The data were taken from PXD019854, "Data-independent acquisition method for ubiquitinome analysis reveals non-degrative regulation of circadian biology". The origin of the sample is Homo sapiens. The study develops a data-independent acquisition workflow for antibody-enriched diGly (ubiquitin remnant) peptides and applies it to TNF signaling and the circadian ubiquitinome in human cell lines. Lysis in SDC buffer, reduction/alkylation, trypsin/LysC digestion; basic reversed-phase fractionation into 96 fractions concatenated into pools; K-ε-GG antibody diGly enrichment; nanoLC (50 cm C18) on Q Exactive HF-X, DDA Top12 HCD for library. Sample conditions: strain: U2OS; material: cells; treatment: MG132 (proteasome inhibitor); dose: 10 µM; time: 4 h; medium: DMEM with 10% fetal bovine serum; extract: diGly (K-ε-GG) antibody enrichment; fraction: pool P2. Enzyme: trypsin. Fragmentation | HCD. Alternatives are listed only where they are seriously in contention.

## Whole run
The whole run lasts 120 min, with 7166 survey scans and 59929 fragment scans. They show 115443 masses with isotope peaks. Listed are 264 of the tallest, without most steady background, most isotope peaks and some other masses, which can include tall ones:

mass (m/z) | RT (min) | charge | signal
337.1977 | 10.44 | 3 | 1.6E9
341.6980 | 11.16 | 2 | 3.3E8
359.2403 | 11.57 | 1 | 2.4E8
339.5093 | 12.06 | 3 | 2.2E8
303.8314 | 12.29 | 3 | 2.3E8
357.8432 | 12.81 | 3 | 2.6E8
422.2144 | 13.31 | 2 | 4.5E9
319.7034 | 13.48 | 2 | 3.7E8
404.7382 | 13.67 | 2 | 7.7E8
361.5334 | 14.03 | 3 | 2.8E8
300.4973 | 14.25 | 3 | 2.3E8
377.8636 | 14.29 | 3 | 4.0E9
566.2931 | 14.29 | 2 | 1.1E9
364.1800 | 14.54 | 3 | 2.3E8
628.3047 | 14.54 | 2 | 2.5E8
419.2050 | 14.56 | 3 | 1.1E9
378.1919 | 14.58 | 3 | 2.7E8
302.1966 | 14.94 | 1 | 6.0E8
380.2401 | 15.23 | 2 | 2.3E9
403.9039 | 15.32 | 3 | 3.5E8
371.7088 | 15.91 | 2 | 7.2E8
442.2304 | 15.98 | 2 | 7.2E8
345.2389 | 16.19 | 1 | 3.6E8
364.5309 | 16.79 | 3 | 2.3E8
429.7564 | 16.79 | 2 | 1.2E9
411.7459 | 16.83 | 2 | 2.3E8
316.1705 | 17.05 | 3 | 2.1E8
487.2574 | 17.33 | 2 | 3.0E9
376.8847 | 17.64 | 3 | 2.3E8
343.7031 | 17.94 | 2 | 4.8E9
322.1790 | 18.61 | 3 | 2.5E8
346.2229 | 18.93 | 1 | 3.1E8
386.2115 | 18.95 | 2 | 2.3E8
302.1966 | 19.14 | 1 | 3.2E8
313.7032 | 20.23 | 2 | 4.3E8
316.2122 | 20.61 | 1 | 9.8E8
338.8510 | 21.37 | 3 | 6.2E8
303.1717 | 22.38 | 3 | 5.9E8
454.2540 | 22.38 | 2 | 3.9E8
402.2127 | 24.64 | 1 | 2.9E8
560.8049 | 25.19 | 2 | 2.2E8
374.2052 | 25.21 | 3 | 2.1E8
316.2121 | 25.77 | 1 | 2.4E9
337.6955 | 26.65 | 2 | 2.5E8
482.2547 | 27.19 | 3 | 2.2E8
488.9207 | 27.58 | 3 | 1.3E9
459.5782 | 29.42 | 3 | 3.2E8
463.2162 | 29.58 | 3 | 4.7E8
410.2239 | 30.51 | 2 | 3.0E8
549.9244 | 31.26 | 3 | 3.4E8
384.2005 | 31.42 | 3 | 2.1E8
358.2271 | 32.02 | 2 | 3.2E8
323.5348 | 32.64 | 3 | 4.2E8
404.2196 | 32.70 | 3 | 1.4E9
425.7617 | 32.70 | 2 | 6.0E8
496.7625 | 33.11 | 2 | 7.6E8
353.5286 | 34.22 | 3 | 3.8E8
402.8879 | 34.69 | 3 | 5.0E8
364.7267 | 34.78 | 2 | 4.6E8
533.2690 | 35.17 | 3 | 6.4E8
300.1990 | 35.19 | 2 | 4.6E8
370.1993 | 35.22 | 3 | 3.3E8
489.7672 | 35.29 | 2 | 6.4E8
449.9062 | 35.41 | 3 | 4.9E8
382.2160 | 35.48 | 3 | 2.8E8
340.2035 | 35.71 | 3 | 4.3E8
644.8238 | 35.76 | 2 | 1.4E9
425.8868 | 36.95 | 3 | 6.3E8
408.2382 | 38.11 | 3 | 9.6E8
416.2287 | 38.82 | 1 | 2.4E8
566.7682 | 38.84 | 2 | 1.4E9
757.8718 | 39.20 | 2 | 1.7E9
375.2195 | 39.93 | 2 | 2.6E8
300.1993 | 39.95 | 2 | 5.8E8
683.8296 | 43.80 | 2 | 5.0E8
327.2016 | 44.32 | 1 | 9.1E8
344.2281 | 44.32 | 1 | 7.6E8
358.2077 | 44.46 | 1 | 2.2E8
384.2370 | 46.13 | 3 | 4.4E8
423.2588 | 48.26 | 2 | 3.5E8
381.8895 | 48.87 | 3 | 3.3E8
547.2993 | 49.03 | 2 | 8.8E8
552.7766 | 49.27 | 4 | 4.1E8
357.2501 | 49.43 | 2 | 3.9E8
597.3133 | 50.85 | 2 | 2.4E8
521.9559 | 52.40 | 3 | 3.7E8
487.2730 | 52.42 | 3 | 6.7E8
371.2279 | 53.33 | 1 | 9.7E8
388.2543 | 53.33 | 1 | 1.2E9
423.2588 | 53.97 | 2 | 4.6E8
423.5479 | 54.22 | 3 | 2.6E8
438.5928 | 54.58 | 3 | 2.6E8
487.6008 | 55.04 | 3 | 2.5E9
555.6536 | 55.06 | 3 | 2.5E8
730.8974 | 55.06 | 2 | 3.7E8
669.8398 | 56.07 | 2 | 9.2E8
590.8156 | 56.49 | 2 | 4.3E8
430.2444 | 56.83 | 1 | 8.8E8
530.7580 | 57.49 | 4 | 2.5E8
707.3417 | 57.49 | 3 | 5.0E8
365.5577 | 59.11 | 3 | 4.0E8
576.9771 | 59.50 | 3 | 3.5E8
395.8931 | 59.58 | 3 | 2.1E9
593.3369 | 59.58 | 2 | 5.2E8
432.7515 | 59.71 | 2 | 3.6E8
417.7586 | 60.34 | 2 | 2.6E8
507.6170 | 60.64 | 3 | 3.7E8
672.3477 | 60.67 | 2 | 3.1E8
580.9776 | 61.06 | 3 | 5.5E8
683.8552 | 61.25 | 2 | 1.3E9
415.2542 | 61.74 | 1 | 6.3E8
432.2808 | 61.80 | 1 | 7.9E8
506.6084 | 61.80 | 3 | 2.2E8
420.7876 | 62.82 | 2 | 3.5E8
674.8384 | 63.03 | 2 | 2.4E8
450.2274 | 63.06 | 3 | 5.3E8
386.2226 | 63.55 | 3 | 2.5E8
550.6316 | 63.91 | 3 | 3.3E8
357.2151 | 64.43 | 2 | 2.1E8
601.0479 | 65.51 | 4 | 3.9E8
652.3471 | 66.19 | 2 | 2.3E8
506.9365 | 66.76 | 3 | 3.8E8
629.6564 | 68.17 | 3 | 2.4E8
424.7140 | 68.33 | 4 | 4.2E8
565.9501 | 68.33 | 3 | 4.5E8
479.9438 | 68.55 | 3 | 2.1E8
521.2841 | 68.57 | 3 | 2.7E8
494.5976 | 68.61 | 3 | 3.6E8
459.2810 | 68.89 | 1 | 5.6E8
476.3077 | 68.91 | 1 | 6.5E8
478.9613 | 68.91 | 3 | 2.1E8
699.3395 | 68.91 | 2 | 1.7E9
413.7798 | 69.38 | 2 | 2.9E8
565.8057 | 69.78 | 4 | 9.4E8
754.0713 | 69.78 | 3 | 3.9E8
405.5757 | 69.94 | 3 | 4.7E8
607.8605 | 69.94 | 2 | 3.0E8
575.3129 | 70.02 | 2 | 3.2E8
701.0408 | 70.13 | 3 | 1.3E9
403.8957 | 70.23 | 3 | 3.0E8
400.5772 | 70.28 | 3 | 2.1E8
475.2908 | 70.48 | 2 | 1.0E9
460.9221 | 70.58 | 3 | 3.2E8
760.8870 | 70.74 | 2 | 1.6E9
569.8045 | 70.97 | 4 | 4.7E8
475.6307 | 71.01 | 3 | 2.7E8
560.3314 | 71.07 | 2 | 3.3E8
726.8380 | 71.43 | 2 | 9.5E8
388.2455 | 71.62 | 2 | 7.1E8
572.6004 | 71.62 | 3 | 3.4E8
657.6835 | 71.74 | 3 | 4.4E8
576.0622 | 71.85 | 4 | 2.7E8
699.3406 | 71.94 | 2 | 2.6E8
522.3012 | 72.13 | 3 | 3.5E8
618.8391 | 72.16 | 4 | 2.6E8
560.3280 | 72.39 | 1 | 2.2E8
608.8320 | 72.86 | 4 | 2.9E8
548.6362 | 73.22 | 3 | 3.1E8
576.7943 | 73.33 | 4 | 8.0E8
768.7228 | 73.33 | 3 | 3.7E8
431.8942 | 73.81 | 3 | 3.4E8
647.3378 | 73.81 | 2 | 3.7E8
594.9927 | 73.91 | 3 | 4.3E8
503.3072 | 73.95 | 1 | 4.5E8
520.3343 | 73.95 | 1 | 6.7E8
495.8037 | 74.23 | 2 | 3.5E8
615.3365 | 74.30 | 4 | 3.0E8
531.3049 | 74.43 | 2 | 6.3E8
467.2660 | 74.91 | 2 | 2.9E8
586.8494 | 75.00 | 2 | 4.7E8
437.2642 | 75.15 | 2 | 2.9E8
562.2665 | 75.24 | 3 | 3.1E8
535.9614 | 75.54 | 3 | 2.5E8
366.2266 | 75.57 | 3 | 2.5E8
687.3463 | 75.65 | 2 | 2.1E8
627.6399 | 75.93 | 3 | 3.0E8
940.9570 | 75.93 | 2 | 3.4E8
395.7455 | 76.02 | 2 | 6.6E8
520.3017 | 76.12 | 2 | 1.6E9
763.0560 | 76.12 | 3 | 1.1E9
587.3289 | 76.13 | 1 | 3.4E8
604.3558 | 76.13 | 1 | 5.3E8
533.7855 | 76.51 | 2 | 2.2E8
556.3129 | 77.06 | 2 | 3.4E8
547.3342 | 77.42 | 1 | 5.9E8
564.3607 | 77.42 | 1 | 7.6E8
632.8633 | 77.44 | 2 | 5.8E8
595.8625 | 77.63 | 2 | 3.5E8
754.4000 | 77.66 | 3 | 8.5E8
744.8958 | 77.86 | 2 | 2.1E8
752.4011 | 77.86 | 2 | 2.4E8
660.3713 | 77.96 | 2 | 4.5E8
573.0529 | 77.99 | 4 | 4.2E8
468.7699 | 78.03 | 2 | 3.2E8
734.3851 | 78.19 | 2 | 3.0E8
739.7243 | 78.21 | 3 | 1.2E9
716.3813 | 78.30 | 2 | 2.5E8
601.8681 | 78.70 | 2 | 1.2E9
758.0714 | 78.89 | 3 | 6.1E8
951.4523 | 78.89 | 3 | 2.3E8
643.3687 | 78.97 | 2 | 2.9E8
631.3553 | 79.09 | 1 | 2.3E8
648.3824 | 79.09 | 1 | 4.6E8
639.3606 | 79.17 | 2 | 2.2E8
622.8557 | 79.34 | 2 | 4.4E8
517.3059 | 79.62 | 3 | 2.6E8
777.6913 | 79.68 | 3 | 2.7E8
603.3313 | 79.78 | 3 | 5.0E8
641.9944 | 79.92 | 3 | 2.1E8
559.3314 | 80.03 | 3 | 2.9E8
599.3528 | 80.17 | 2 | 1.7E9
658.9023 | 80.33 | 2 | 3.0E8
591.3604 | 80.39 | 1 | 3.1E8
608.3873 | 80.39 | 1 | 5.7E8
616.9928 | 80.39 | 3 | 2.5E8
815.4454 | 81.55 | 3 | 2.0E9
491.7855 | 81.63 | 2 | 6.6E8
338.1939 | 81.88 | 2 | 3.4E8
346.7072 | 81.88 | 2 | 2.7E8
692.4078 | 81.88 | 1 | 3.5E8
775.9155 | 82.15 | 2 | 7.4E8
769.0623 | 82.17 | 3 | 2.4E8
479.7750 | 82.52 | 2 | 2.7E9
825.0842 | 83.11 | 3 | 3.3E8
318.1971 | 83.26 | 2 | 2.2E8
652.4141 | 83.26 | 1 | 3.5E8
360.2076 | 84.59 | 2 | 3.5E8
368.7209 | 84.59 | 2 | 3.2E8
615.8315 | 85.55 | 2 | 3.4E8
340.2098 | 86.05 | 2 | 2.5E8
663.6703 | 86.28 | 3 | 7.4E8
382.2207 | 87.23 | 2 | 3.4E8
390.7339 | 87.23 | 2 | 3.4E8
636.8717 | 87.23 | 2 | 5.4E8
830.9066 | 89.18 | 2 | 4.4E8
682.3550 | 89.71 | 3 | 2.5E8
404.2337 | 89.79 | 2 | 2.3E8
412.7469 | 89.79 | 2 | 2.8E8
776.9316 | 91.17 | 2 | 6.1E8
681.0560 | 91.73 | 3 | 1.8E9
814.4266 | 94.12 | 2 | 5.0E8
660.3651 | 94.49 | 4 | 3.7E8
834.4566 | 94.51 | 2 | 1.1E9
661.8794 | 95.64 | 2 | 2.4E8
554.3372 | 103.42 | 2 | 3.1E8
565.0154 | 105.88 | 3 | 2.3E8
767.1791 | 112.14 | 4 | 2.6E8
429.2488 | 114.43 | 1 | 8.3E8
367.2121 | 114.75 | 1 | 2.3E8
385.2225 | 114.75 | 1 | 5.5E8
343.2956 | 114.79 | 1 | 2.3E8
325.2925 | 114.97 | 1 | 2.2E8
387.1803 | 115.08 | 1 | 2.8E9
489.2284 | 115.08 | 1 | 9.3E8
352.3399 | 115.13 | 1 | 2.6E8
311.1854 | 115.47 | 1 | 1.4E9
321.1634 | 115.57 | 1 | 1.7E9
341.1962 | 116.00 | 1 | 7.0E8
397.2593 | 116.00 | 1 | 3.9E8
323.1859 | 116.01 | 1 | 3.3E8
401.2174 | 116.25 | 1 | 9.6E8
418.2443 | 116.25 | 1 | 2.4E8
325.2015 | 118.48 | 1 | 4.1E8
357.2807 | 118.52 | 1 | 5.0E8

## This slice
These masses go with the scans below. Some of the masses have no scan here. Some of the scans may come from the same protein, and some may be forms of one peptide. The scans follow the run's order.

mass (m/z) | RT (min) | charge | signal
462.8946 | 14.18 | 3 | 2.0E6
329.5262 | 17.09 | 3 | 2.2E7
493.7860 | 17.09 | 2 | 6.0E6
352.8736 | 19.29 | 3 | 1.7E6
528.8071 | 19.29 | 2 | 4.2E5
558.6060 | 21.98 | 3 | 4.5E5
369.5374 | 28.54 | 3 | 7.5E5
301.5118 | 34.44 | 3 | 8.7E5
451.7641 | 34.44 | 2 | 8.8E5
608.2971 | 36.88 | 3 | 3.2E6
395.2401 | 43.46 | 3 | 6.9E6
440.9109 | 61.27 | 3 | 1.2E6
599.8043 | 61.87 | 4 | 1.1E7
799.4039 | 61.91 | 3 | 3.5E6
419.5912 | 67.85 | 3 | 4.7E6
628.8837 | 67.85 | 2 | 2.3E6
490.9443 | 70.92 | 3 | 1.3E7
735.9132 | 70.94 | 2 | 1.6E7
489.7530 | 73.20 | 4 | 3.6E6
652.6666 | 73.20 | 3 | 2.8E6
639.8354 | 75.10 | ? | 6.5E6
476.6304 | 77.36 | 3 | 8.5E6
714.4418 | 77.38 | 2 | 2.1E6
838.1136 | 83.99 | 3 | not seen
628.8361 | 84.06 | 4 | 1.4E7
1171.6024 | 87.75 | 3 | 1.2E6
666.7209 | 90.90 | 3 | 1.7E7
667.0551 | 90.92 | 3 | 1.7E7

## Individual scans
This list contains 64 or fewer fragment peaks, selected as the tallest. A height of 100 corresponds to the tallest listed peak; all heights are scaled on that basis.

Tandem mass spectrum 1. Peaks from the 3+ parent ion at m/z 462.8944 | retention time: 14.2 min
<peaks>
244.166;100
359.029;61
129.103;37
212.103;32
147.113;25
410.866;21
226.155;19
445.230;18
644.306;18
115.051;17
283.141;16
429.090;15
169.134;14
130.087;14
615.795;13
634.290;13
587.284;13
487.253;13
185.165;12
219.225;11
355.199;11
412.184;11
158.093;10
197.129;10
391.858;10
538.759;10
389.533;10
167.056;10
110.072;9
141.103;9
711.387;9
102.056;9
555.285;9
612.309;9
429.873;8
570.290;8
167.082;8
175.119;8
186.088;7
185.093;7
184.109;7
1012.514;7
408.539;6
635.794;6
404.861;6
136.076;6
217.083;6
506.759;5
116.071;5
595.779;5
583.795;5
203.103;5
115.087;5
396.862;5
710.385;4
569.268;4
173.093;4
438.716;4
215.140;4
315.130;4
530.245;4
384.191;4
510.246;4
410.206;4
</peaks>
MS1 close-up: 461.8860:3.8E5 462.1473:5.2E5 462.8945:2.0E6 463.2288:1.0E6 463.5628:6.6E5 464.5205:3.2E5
Labelled peaks:
102.06: Imm-E
129.10: y1-18
130.09: y1-17
147.11: y1
169.13: a2
197.13: b2
226.16: y2-18
244.17: y2
283.14: internal PNA
315.13: internal NAE
355.20: y3-18
412.18: internal PNAE
429.87: y10^3
438.72: y6^2
487.25: y4
506.76: y8-64^2
530.25: y8-17^2
538.76: y8^2
570.29: y5-64
595.78: y9^2
612.31: y10-64^2
634.29: y5
635.79: y10-17^2
644.31: y10^2
1012.51: y8-64
ID: VPNAEK(gg)M(ox)NEPK
Est. probability: 0.99

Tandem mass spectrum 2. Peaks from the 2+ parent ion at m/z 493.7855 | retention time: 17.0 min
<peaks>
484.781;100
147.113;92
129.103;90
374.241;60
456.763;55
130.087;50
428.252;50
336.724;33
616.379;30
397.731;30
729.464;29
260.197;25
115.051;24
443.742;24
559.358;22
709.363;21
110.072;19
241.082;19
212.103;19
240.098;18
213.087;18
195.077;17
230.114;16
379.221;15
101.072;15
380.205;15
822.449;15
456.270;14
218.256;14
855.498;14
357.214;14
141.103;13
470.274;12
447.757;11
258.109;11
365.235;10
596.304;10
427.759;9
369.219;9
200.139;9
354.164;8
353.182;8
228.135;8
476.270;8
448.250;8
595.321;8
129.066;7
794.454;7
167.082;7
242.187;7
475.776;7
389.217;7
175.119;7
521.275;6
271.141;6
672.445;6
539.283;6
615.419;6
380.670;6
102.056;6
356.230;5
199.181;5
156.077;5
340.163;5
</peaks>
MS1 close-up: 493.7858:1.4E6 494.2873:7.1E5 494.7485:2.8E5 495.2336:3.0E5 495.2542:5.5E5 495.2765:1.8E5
Labelled peaks:
101.07: a1
102.06: Imm-E
129.10: y1-18
130.09: y1-17
147.11: y1
200.14: internal NL-28
228.14: internal NL
230.11: a2
240.10: b2-18
241.08: b2-17
242.19: y2-18
258.11: b2
260.20: y2
353.18: b3-18
354.16: b3-17
356.23: y3-18
357.21: y3-17
365.24: y5^2
374.24: y3
470.27: internal LK(gg)N
484.78: prec-18^2
595.32: b4-18
596.30: b4-17
616.38: y4
709.36: b5-18
729.46: y5
822.45: b6-18
ID: QELK(gg)NLK
Est. probability: 0.99

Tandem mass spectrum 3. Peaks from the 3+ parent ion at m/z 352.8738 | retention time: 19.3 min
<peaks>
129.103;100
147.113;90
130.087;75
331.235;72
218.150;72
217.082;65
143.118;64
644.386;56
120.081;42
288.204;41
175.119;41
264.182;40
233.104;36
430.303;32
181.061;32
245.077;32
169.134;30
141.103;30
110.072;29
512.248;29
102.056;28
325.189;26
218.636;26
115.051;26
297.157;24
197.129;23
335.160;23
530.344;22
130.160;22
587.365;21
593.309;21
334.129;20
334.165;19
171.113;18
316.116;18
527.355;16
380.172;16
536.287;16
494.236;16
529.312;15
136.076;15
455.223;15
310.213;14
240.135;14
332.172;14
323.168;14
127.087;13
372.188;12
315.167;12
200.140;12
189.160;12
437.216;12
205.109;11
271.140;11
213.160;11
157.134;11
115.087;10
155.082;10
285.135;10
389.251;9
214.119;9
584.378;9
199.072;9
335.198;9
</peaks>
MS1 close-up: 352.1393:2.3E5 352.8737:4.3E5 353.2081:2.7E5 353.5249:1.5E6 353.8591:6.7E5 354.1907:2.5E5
Labelled peaks:
102.06: a1
129.10: y1-18
130.09: y1-17
147.11: y1
200.14: y2-18
218.15: y2
264.18: y5^2
310.21: internal PVL
331.24: y3
372.19: b2
430.30: y4
455.22: b3-18
512.25: b4-18
527.36: y5
584.38: y6
ID: EK(gg)TGPVLAK
Est. probability: 0.99

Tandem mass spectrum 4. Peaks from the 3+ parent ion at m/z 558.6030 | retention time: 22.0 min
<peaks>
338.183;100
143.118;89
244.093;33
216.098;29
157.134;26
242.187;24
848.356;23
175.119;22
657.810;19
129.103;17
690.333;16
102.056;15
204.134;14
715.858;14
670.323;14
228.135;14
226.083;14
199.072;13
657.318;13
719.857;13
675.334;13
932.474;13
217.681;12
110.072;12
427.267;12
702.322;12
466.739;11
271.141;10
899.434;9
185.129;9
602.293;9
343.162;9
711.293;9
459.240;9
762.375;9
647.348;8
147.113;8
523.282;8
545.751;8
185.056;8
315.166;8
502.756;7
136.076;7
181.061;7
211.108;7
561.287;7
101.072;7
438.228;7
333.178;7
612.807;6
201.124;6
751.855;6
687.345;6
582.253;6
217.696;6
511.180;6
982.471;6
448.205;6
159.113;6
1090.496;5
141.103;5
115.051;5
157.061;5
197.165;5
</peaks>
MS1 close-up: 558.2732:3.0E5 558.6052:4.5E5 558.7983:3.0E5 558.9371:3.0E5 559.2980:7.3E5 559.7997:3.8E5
Labelled peaks:
101.07: Imm-Q
102.06: Imm-E
110.07: Imm-H
136.08: Imm-Y
175.12: y1
216.10: a2
226.08: b2-18
244.09: b2
315.17: a3
338.18: y2
343.16: b3
511.18: internal HEED
545.75: y7^2
582.25: y4
602.29: y8^2
657.32: y9-18^2
657.81: y9-17^2
711.29: y5
715.86: y10^2
848.36: y6
1090.50: y7
ID: NEVQIK(gg)HEEDYR
Est. probability: 0.99

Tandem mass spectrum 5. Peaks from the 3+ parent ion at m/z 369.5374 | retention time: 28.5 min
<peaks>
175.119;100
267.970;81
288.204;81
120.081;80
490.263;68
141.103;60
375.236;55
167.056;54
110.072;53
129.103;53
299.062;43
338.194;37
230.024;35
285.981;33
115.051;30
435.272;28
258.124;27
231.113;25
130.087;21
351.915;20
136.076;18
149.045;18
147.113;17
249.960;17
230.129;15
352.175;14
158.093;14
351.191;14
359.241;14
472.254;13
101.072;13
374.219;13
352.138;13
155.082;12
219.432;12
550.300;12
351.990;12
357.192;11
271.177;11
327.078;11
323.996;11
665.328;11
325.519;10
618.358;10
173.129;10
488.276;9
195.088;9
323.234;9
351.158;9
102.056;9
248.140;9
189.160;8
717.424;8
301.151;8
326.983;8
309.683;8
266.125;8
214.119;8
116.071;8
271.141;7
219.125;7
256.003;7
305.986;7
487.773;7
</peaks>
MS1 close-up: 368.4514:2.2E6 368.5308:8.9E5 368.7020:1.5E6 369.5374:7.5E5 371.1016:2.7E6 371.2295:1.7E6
Labelled peaks: -
ID: unassigned

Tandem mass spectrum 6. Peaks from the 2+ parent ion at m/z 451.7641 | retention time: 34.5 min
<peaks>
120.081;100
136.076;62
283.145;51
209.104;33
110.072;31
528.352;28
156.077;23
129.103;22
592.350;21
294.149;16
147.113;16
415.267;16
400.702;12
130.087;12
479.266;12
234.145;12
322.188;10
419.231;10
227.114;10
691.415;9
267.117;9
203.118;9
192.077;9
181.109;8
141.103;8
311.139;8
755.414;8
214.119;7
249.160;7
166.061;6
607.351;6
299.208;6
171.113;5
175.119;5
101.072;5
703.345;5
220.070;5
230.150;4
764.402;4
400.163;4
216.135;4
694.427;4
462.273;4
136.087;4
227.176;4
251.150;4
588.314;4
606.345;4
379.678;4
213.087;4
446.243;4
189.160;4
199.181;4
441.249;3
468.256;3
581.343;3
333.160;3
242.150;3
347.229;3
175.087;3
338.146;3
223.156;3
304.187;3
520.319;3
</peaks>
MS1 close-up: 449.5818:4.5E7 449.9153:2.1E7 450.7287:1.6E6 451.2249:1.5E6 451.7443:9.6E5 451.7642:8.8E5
Labelled peaks:
101.07: Imm-Q
110.07: Imm-H
156.08: y1
181.11: a2
209.10: b2
227.11: y2
322.19: b3
338.15: y3-17
468.26: y4
581.34: y5
694.43: y6
ID: AHLLLQAH
Est. probability: 0.98

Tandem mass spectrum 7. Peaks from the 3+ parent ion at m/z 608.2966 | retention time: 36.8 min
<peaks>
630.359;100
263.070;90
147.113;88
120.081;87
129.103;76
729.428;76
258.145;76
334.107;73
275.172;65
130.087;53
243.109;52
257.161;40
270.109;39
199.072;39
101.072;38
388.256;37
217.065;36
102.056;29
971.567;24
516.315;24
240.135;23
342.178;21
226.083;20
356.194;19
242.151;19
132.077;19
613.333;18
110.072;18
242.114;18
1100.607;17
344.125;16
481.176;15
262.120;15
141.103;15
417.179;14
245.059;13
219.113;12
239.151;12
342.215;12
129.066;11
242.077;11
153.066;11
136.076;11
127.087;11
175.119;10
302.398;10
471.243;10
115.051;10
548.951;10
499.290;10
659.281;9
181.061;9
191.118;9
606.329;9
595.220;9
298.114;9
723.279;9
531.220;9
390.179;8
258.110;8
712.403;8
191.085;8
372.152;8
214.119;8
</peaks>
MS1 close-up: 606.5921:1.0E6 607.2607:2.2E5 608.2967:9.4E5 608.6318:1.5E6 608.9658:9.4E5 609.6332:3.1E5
Labelled peaks:
101.07: Imm-Q
102.06: Imm-E
120.08: Imm-F
129.10: y1-18
130.09: y1-17
147.11: y1
191.12: internal AF-28
199.07: b2-64
214.12: internal VN
219.11: internal AF
242.15: internal QI
243.11: internal NQ
245.06: b2-18
257.16: y2-18
258.11: internal QE
258.15: y2-17
262.12: internal FN
263.07: b2
270.11: b3-64
275.17: y2
334.11: b3
342.18: internal VNQ
342.22: internal K(gg)V
356.19: internal NQI
372.15: internal NQE
388.26: y3
390.18: internal FNQ
417.18: b4-64
481.18: b4
499.29: y4-17
516.32: y4
531.22: b5-64
595.22: b5
606.33: y9-17^2
613.33: y5-17
630.36: y5
659.28: b6-64
712.40: y6-17
723.28: b6
729.43: y6
971.57: y7
1100.61: y8
ID: M(ox)DAFNQEK(gg)VNQIQK
Est. probability: 0.99

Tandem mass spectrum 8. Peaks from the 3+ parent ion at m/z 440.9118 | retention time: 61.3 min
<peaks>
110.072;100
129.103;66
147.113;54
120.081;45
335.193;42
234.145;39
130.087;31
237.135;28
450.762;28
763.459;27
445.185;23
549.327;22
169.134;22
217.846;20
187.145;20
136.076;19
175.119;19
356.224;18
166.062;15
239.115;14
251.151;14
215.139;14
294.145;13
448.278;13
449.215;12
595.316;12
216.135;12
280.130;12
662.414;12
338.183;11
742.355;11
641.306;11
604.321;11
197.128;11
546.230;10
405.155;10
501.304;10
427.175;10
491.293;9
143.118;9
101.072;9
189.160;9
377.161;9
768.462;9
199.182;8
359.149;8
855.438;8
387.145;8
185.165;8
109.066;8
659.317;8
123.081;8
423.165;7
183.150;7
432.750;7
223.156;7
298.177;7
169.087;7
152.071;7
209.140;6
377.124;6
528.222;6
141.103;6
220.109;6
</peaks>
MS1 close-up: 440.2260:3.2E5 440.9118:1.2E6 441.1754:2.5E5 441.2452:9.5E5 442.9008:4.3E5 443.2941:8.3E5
Labelled peaks:
129.10: y1-18
130.09: y1-17
147.11: y1
187.15: a2
197.13: b2-18
215.14: b2
294.15: y2
427.18: b4-18
445.19: b4
763.46: y5
ID: TIDDLKK(gg)VM(ox)K
Est. probability: 0.40
Other contenders: TIDDLK(gg)KVM(ox)K, 0.25
The site of the modification is ambiguous.

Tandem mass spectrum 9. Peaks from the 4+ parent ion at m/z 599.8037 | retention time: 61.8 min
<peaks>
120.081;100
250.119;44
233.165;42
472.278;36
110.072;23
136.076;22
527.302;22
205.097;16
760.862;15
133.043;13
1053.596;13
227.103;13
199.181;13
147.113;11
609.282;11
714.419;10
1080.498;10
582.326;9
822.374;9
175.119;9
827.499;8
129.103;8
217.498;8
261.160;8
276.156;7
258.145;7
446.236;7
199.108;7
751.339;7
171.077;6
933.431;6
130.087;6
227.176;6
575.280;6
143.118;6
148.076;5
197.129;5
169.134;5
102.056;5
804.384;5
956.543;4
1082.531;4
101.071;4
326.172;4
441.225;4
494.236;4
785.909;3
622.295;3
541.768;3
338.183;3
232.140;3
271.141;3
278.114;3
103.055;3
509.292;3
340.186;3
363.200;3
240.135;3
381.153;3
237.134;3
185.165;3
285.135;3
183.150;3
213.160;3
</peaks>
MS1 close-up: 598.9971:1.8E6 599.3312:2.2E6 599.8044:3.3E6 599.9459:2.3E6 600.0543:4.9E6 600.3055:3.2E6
Labelled peaks:
101.07: Imm-Q
102.06: Imm-E
110.07: Imm-H
120.08: Imm-F
129.10: y1-18
130.09: y1-17
133.04: Imm-C(cam)
147.11: y1
169.13: internal PV-28
197.13: internal PV
199.11: internal TP
227.10: internal PE
233.17: a2
258.15: y2-18
261.16: b2
276.16: y2
326.17: internal PVE
340.19: internal PEL
381.15: internal NEH
472.28: y4
494.24: internal LNEH
527.30: y8^2
541.77: b9^2
582.33: internal PELK(gg)
714.42: y5
827.50: y6
956.54: y7
1053.60: y8
1082.53: b9
ID: FLNEHLQEAC(cam)TPELK(gg)PVEK
Est. probability: 0.99

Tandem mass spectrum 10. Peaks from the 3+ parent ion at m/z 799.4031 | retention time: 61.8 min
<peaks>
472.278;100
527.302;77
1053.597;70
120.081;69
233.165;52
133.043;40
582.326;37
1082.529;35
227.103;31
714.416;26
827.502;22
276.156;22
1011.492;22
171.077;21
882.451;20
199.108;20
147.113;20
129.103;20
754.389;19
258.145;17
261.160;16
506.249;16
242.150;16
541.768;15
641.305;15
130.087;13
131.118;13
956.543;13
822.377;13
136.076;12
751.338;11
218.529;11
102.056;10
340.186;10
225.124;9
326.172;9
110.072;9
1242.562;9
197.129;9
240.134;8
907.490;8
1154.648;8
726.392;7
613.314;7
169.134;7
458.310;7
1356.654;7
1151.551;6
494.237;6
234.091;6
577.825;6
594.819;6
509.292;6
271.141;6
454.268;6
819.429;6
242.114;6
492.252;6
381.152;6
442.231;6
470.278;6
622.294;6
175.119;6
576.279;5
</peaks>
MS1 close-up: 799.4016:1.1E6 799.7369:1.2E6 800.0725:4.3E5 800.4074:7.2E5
Same neutral mass as scan 9, in a different charge state and at about the same time. The peaks in common include that scan's y1, y2, y4, y5, y6, y7, y8 and y8^2.
Labelled peaks:
102.06: Imm-E
110.07: Imm-H
120.08: Imm-F
129.10: y1-18
130.09: y1-17
133.04: Imm-C(cam)
147.11: y1
169.13: internal PV-28
197.13: internal PV
199.11: internal TP
227.10: internal PE
233.17: a2
242.15: internal LQ
258.15: y2-18
261.16: b2
276.16: y2
326.17: internal PVE
340.19: internal PEL
381.15: internal NEH
442.23: internal LQEA
454.27: y4-18
472.28: y4
494.24: internal LNEH
506.25: b8^2
527.30: y8^2
541.77: b9^2
577.83: y9^2
582.33: internal PELK(gg)
613.31: a5
641.31: b5
714.42: y5
726.39: a6
754.39: b6
827.50: y6
882.45: b7
956.54: y7
1011.49: b8
1053.60: y8
1082.53: b9
1154.65: y9
1242.56: b10
ID: FLNEHLQEAC(cam)TPELK(gg)PVEK
Est. probability: 0.99

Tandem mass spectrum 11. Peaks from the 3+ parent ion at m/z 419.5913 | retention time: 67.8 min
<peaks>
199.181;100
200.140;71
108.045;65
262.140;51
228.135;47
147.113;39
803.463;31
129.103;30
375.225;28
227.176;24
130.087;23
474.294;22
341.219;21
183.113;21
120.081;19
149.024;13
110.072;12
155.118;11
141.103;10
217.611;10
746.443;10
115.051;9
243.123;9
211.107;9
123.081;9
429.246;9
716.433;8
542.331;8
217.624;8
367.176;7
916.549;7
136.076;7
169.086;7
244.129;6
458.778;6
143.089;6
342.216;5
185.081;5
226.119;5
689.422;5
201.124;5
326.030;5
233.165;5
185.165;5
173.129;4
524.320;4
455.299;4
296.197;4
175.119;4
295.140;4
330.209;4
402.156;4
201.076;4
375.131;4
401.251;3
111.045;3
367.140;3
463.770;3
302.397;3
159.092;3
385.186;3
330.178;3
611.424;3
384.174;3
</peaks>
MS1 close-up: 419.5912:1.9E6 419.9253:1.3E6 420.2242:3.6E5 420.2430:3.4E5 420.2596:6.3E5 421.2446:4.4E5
Labelled peaks:
129.10: y1-18
130.09: y1-17
147.11: y1
173.13: internal LS-28
183.11: internal LS-18
199.18: a2
200.14: internal LN-28
201.12: internal LS
227.18: b2
228.14: internal LN
244.13: y2-18
262.14: y2
330.18: internal SK(gg)
341.22: b3
342.22: internal K(gg)V
375.23: y3
429.25: internal SK(gg)V
455.30: internal K(gg)VI
458.78: y7^2
474.29: y4
542.33: internal LSK(gg)V
716.43: y5
803.46: y6
916.55: y7
ID: LLNLSK(gg)VIDK
Est. probability: 0.99

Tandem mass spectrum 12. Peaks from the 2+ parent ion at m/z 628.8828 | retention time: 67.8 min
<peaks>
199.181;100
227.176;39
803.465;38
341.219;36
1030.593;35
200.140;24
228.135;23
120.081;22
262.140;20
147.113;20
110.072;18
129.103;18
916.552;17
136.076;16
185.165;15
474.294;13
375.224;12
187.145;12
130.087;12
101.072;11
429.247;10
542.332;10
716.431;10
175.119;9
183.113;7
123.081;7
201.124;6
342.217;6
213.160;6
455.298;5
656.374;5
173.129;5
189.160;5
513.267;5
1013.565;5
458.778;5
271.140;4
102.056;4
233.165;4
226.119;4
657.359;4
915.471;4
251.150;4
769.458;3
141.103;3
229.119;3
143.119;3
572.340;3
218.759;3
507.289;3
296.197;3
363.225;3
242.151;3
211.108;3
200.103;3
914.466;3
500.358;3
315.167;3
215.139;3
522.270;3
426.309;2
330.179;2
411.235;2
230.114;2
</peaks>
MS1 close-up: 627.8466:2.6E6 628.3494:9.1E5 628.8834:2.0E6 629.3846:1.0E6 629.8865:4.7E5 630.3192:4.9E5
Same neutral mass as scan 11, in a different charge state and at about the same time. The peaks in common include that scan's y1, y2, y3, y4, y5, y6, y7 and y7^2.
Labelled peaks:
129.10: y1-18
130.09: y1-17
147.11: y1
173.13: internal LS-28
183.11: internal LS-18
185.17: internal VI-28
199.18: a2
200.14: internal LN-28
201.12: internal LS
213.16: internal VI
227.18: b2
228.14: internal LN
229.12: internal ID
262.14: y2
315.17: internal NLS
330.18: internal SK(gg)
341.22: b3
342.22: internal K(gg)V
375.22: y3
411.24: internal SK(gg)V-18
429.25: internal SK(gg)V
455.30: internal K(gg)VI
458.78: y7^2
474.29: y4
507.29: y8-17^2
542.33: internal LSK(gg)V
572.34: y9^2
716.43: y5
803.47: y6
916.55: y7
1013.57: y8-17
1030.59: y8
ID: LLNLSK(gg)VIDK
Est. probability: 0.99

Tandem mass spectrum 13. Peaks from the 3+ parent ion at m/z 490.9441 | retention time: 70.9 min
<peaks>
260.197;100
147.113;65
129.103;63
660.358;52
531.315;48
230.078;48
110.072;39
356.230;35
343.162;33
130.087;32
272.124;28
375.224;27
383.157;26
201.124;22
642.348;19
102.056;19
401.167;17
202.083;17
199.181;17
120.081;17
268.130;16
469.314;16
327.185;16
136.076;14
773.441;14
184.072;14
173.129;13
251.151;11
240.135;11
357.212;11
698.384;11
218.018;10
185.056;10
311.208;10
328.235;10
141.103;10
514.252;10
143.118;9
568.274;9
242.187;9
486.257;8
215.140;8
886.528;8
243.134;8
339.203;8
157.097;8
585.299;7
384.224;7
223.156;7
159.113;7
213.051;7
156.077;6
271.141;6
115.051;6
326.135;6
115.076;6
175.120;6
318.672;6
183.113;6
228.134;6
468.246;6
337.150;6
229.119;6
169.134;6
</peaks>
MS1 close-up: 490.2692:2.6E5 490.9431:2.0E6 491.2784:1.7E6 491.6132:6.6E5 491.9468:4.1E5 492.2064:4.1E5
Labelled peaks:
102.06: Imm-E
129.10: y1-18
130.09: y1-17
147.11: y1
157.10: internal GV
201.12: internal DL-28
202.08: a2
213.05: b2-17
215.14: internal IE-28
229.12: internal DL
230.08: b2
242.19: y2-18
243.13: internal IE
260.20: y2
272.12: internal GVD
326.14: b3-17
328.24: internal LK(gg)-28
343.16: b3
356.23: internal LK(gg)
357.21: y3-18
375.22: y3
401.17: internal EGVD
469.31: internal LK(gg)L
531.32: y5
568.27: b4-17
585.30: b4
642.35: y6-18
660.36: y6
698.38: b5
773.44: y7
886.53: y8
ID: NDLK(gg)LIEGVDIK
Est. probability: 0.99

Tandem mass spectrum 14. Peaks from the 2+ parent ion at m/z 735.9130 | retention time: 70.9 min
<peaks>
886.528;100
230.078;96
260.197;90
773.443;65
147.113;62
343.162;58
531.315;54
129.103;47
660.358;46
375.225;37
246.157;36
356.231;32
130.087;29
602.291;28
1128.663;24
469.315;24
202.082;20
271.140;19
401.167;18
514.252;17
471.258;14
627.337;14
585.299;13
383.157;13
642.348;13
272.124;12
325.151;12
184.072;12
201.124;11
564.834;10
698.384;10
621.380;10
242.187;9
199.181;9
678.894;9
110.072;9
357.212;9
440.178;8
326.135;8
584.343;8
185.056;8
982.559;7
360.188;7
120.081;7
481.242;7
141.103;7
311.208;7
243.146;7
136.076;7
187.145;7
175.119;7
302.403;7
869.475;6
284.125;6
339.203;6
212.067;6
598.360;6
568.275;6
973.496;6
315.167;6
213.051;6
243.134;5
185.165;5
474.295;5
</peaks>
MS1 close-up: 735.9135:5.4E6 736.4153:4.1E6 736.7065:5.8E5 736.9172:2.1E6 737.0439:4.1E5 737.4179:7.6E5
Same neutral mass as scan 13, at another charge and at about the same time. Recurring here: that scan's b5, y1, y2, y3, y5, y6, y7 and y8.
Labelled peaks:
129.10: y1-18
130.09: y1-17
147.11: y1
202.08: a2
212.07: b2-18
213.05: b2-17
230.08: b2
242.19: y2-18
243.13: internal IE
260.20: y2
272.12: internal GVD
315.17: a3
325.15: b3-18
326.14: b3-17
343.16: b3
356.23: internal LK(gg)
357.21: y3-18
375.23: y3
401.17: internal EGVD
469.32: internal LK(gg)L
471.26: internal DLK(gg)
474.30: y4
531.32: y5
564.83: y9^2
568.28: b4-17
584.34: internal DLK(gg)L
585.30: b4
598.36: internal K(gg)LIE
621.38: y10^2
642.35: y6-18
660.36: y6
678.89: y11^2
698.38: b5
773.44: y7
886.53: y8
1128.66: y9
ID: NDLK(gg)LIEGVDIK
Est. probability: 0.99

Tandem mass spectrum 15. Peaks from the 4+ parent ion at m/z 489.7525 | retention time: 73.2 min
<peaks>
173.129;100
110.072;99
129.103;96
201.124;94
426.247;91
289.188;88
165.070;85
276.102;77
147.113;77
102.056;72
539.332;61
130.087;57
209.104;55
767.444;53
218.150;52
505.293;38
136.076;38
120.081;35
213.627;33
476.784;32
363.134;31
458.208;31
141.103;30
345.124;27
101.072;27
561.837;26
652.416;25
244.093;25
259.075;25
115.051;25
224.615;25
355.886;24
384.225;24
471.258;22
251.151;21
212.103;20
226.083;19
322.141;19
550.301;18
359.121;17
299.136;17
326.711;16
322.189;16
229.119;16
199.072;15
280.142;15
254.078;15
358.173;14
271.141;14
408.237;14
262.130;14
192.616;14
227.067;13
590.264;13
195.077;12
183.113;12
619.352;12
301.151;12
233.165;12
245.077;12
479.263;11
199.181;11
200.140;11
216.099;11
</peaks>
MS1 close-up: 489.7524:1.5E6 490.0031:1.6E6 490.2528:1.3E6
Labelled peaks:
101.07: Imm-Q
102.06: Imm-E
110.07: Imm-H
129.10: y1-18
130.09: y1-17
147.11: y1
200.14: y2-18
201.12: y2-17
209.10: internal HA
212.10: b2-64
213.63: y4^2
216.10: internal QS
218.15: y2
226.08: internal NE-18
227.07: internal ED-18
229.12: internal DL
244.09: internal NE
245.08: internal ED
251.15: internal LH
259.08: b2-17
276.10: b2
280.14: internal HAA
289.19: y3
299.14: b3-64
322.19: internal LHA
326.71: y6^2
345.12: b3-18
358.17: internal K(gg)D
359.12: internal NED
363.13: b3
384.23: y7^2
408.24: y4-18
426.25: y4
458.21: b4-18
471.26: internal DLK(gg)
479.26: internal DILH
505.29: y8^2
539.33: y5
561.84: y9^2
590.26: b5
619.35: y10^2
652.42: y6
767.44: y7
ID: M(ox)QSINEDLK(gg)DILHAAK
Est. probability: 0.99

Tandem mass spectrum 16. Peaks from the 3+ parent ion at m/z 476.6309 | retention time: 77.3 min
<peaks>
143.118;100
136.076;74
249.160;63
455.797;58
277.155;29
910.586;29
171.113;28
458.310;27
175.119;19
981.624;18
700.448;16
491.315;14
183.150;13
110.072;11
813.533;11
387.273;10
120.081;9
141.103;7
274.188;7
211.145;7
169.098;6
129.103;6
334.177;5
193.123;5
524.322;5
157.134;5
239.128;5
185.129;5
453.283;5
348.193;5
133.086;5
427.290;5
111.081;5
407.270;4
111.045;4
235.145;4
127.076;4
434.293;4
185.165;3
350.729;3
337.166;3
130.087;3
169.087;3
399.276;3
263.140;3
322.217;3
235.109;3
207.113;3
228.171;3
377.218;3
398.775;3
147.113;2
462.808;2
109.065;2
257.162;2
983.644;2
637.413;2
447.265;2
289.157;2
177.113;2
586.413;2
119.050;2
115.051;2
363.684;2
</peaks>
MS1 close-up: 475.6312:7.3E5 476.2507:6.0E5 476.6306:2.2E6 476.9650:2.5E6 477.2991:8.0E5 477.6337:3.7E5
Labelled peaks:
136.08: Imm-Y
141.10: internal AP-28
143.12: a2
157.13: internal IA-28
169.10: internal AP
171.11: b2
175.12: y1
183.15: internal PL-28
185.13: internal IA
211.15: internal PL
235.15: internal VY-28
249.16: internal YI-28
257.16: y2-17
263.14: internal VY
274.19: y2
277.16: internal YI
334.18: b3
348.19: internal YIA
350.73: y5^2
387.27: y3
407.27: y6^2
447.27: b4
453.28: internal PLK(gg)
455.80: y7^2
458.31: y4
491.32: y8^2
524.32: internal APLK(gg)
700.45: y5
813.53: y6
910.59: y7
981.62: y8
ID: AVYIAPLK(gg)ALVR
Est. probability: 0.99

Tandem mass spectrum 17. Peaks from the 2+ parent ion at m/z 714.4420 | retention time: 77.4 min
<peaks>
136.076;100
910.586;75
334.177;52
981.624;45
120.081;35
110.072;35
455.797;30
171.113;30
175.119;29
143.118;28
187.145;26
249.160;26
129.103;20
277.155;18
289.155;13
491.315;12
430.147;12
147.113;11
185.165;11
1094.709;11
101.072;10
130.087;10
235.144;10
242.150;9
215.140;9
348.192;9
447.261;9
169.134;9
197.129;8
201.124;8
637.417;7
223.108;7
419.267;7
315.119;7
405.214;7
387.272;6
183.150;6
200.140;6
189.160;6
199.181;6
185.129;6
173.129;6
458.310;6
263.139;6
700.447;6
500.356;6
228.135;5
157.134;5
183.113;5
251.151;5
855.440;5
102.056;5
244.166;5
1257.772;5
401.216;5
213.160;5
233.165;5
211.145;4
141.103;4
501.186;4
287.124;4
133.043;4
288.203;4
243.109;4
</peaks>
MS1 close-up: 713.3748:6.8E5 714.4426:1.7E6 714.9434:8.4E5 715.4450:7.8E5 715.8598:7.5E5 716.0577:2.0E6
Same neutral mass as scan 16, in a different charge state and at about the same time. Shared peaks include scan 16's y1, y3, y4, y5, y7, y7^2, y8 and y8^2.
Labelled peaks:
136.08: Imm-Y
143.12: a2
157.13: internal IA-28
171.11: b2
175.12: y1
183.15: internal PL-28
185.13: internal IA
185.17: internal LV-28
211.15: internal PL
213.16: internal LV
235.14: internal VY-28
249.16: internal YI-28
263.14: internal VY
277.16: internal YI
334.18: b3
348.19: internal YIA
387.27: y3
419.27: a4
447.26: b4
455.80: y7^2
458.31: y4
491.32: y8^2
700.45: y5
910.59: y7
981.62: y8
1094.71: y9
1257.77: y10
ID: AVYIAPLK(gg)ALVR
Est. probability: 0.99

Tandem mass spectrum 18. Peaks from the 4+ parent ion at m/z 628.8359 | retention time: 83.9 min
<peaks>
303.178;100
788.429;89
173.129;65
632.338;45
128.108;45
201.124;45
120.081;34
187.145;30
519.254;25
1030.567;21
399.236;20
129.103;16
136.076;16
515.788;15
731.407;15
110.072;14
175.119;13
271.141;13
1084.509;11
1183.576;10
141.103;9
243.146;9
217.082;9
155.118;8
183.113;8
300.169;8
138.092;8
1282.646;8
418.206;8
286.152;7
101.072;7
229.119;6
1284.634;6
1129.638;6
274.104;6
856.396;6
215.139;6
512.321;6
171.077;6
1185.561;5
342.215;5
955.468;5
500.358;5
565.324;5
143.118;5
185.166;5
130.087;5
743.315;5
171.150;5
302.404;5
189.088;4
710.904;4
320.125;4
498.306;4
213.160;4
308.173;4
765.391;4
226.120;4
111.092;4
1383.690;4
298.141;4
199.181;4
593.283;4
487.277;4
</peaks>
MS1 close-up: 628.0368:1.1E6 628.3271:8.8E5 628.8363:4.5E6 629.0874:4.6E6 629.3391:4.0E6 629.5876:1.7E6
Labelled peaks:
101.07: Imm-Q
110.07: Imm-H
120.08: Imm-F
173.13: a2
175.12: y1
183.11: b2-18
185.17: internal IV-28
187.15: internal LT-28
189.09: internal TD-28
201.12: b2
213.16: internal IV
215.14: internal LT
217.08: internal TD
229.12: internal VE
274.10: internal TDG
286.15: y2-17
298.14: b3-18
300.17: internal K(gg)G
303.18: y2
308.17: internal GHI
320.13: internal DGF
342.22: internal VK(gg)
399.24: internal VK(gg)G
418.21: y3
498.31: internal VVK(gg)G
512.32: internal K(gg)GVL
515.79: y8^2
519.25: y4
565.32: y9^2
632.34: y5
731.41: y6
788.43: y7
1030.57: y8
1129.64: y9
1284.63: b12
1383.69: b13
ID: VTDGFTQGHIVEVVK(gg)GVLTDQR
Est. probability: 0.98

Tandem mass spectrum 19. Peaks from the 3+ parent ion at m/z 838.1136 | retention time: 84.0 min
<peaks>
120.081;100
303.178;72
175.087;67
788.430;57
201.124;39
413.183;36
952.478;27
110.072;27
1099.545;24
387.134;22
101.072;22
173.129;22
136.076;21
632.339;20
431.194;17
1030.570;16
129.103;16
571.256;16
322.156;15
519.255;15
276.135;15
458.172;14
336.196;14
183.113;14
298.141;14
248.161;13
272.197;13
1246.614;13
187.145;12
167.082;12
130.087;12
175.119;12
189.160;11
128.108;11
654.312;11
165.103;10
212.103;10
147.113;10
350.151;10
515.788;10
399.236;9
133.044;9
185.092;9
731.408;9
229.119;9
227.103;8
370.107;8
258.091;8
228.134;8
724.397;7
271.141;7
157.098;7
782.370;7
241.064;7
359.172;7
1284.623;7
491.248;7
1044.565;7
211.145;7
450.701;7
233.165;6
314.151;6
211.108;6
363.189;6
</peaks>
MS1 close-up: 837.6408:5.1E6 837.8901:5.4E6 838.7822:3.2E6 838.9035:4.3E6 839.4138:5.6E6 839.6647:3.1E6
The same neutral mass as scan 18, in a different charge state and at about the same time. The peaks in common include that scan's y1, y2, y4, y5, y6, y7, y8 and y8^2.
Labelled peaks:
101.07: Imm-Q
110.07: Imm-H
120.08: Imm-F
129.10: internal GV-28
157.10: internal GV
173.13: a2
175.12: y1
183.11: b2-18
201.12: b2
211.11: internal VE-18
229.12: internal VE
298.14: b3-18
303.18: y2
399.24: internal VK(gg)G
515.79: y8^2
519.26: y4
632.34: y5
731.41: y6
788.43: y7
1030.57: y8
1284.62: b12
ID: VTDGFTQGHIVEVVK(gg)GVLTDQR
Est. probability: 0.90

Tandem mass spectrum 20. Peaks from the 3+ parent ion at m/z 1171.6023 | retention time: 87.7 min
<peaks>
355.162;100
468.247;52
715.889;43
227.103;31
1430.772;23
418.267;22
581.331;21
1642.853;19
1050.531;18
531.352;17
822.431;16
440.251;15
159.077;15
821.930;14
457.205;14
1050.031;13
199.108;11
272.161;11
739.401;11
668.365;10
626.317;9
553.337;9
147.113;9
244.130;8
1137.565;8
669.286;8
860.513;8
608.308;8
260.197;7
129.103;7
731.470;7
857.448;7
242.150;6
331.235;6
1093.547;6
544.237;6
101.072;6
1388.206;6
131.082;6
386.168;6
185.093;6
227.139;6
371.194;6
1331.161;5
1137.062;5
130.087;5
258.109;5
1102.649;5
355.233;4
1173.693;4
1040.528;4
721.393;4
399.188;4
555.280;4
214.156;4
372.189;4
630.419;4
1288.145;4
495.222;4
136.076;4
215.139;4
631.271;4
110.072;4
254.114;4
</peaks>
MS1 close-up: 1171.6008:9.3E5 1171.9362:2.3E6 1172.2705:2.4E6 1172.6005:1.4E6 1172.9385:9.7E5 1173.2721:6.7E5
Labelled peaks:
101.07: Imm-Q
129.10: y1-18
130.09: y1-17
131.08: a2
147.11: y1
159.08: b2
185.09: internal SP
199.11: internal PE-28
214.16: internal QI-28
215.14: internal TL
227.10: internal PE
242.15: internal QI
258.11: internal EQ
260.20: y2
272.16: b3
331.24: y3
355.16: internal PEQ
355.23: internal QII
371.19: internal EQI
372.19: internal K(gg)E
386.17: internal PSSN
418.27: y4
457.21: internal PSSNA
468.25: internal IPEQ
531.35: y5
581.33: internal PEQII
608.31: b6-18
626.32: b6
630.42: y6
668.37: internal PEQIIS
715.89: y12^2
721.39: b7-18
731.47: y7
739.40: b7
821.93: y14^2
822.43: y14^2 M+1
857.45: y15^2
860.51: y8
1050.03: y19^2
1050.53: y19^2 M+1
1093.55: y20^2
1102.65: y9
1137.06: y21^2
1137.57: y21^2 M+1
1173.69: y10
1331.16: y25^2
1430.77: y12
1642.85: y14
ID: SAIPEQIISSTLSSPSSNAPDPC(cam)AK(gg)ETVLSALK
Est. probability: 0.99

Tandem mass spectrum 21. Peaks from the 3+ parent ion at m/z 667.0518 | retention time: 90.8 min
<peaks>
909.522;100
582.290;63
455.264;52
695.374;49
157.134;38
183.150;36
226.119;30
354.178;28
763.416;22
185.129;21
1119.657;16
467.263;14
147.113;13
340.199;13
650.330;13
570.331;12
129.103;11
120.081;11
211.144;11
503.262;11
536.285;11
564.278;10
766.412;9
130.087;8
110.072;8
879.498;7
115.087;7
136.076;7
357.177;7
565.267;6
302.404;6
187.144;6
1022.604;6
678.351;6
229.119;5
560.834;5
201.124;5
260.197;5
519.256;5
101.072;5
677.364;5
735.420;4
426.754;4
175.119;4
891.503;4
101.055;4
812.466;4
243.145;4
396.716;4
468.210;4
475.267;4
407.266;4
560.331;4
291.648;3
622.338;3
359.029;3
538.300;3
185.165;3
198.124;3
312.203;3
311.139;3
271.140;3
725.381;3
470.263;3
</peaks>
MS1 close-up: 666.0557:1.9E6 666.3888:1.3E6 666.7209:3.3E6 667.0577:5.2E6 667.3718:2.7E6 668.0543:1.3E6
Labelled peaks:
101.07: Imm-Q
120.08: Imm-F
129.10: y1-18
130.09: y1-17
136.08: Imm-Y
147.11: y1
157.13: a2
183.15: internal IP-28
185.13: b2
198.12: internal PQ-28
201.12: internal LD-28
211.14: internal IP
226.12: internal PQ
229.12: internal LD
260.20: y2
311.14: internal YF
312.20: internal PK(gg)-28
340.20: internal PK(gg)
354.18: internal PQQ
357.18: internal QLD
407.27: y3
455.26: y6^2
467.26: internal PQQL
470.26: internal QLDI
503.26: internal PK(gg)Y
538.30: b5
560.33: y8^2
560.83: y8^2 M+1
570.33: y4
582.29: internal PQQLD
650.33: internal PK(gg)YF
695.37: internal PQQLDI
763.42: internal PK(gg)YFL
766.41: b7
812.47: y5
879.50: b8
909.52: y6
1022.60: y7
1119.66: y8
ID: LAPQQLDIPIPK(gg)YFLK picked at isotope +1
Est. probability: 0.99

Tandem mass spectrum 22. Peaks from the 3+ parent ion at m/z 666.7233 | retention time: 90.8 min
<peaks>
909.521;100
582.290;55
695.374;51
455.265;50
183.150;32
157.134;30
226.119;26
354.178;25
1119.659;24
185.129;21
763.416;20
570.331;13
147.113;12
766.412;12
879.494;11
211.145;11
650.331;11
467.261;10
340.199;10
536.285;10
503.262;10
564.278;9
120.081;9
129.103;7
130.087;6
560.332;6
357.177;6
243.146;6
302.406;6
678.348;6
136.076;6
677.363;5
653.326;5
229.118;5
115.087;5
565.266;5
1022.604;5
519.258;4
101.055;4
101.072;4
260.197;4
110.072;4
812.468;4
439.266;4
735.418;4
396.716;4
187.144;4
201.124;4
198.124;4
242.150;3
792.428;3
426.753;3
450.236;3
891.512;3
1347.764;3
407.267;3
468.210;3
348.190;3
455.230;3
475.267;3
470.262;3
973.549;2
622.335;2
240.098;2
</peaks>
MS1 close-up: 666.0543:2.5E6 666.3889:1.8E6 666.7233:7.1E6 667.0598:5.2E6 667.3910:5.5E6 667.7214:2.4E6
Labelled peaks:
101.07: Imm-Q
120.08: Imm-F
129.10: y1-18
130.09: y1-17
136.08: Imm-Y
147.11: y1
157.13: a2
183.15: internal IP-28
185.13: b2
198.12: internal PQ-28
201.12: internal LD-28
211.15: internal IP
226.12: internal PQ
229.12: internal LD
242.15: internal QL
260.20: y2
340.20: internal PK(gg)
354.18: internal PQQ
357.18: internal QLD
407.27: y3
455.27: y6^2
467.26: internal PQQL
470.26: internal QLDI
503.26: internal PK(gg)Y
560.33: y8^2
570.33: y4
582.29: internal PQQLD
650.33: internal PK(gg)YF
695.37: internal PQQLDI
763.42: internal PK(gg)YFL
766.41: b7
812.47: y5
879.49: b8
909.52: y6
1022.60: y7
1119.66: y8
1347.76: y10
ID: LAPQQLDIPIPK(gg)YFLK
Est. probability: 0.99

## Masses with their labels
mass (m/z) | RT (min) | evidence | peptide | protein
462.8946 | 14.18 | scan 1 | VPNAEK(gg)M(ox)NEPK | IQCA1
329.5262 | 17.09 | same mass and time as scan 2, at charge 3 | QELK(gg)NLK | IQCA1 (or a close relative)
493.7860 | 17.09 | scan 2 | QELK(gg)NLK | IQCA1 (or a close relative)
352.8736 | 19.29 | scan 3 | EK(gg)TGPVLAK | BIN3
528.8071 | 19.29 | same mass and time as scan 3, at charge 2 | EK(gg)TGPVLAK | BIN3
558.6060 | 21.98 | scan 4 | NEVQIK(gg)HEEDYR | IQCA1
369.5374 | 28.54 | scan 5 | unlabelled | -
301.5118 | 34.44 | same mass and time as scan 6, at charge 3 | AHLLLQAH | ASCC3
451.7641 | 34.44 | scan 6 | AHLLLQAH | ASCC3
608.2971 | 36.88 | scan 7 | M(ox)DAFNQEK(gg)VNQIQK | BIN3
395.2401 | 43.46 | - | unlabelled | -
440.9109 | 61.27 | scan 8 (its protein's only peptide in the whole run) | TIDDLKK(gg)VM(ox)K (only a guess) | URI1, if the peptide is right (rests on one peptide)
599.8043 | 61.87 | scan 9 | FLNEHLQEAC(cam)TPELK(gg)PVEK | ASCC3
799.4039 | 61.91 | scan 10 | FLNEHLQEAC(cam)TPELK(gg)PVEK | ASCC3
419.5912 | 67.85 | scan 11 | LLNLSK(gg)VIDK | ASCC3
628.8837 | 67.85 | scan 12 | LLNLSK(gg)VIDK | ASCC3
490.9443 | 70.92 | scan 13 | NDLK(gg)LIEGVDIK | IQCA1
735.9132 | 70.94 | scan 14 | NDLK(gg)LIEGVDIK | IQCA1
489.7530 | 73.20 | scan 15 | M(ox)QSINEDLK(gg)DILHAAK | ASCC3
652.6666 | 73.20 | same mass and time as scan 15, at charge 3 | M(ox)QSINEDLK(gg)DILHAAK | ASCC3
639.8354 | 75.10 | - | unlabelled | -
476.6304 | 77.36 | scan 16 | AVYIAPLK(gg)ALVR | ASCC3
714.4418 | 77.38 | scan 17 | AVYIAPLK(gg)ALVR | ASCC3
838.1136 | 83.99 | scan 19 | VTDGFTQGHIVEVVK(gg)GVLTDQR | IQCA1
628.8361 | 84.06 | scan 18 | VTDGFTQGHIVEVVK(gg)GVLTDQR | IQCA1
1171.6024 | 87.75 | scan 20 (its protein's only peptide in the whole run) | SAIPEQIISSTLSSPSSNAPDPC(cam)AK(gg)ETVLSALK | POM121 (or a close relative) (rests on one peptide)
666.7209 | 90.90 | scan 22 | LAPQQLDIPIPK(gg)YFLK | IQCA1
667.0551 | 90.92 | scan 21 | LAPQQLDIPIPK(gg)YFLK picked at isotope +1 | IQCA1

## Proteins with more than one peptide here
- Scans 1, 2, 4, 13, 14, 18, 19, 21 and 22: 6 peptides of Dynein regulatory complex protein 11 (IQCA1, Q86XH1). These scans cover residues 110-125, 264-275, 283-294, 446-452, 646-656 and 737-758 of its 822 residues. 1 of the peptides could also come from a close relative.
- Scans 3 and 7: 2 peptides of Bridging integrator 3 (BIN3, Q9NQY0). These scans cover residues 92-105 and 149-157 of its 253 residues.
- Scans 6, 9, 10, 11, 12, 15, 16 and 17: 5 peptides of Activating signal cointegrator 1 complex subunit 3 (ASCC3, Q8N3C0). These scans cover residues 63-78, 199-217, 1109-1118, 1375-1386 and 1891-1898 of its 2202 residues.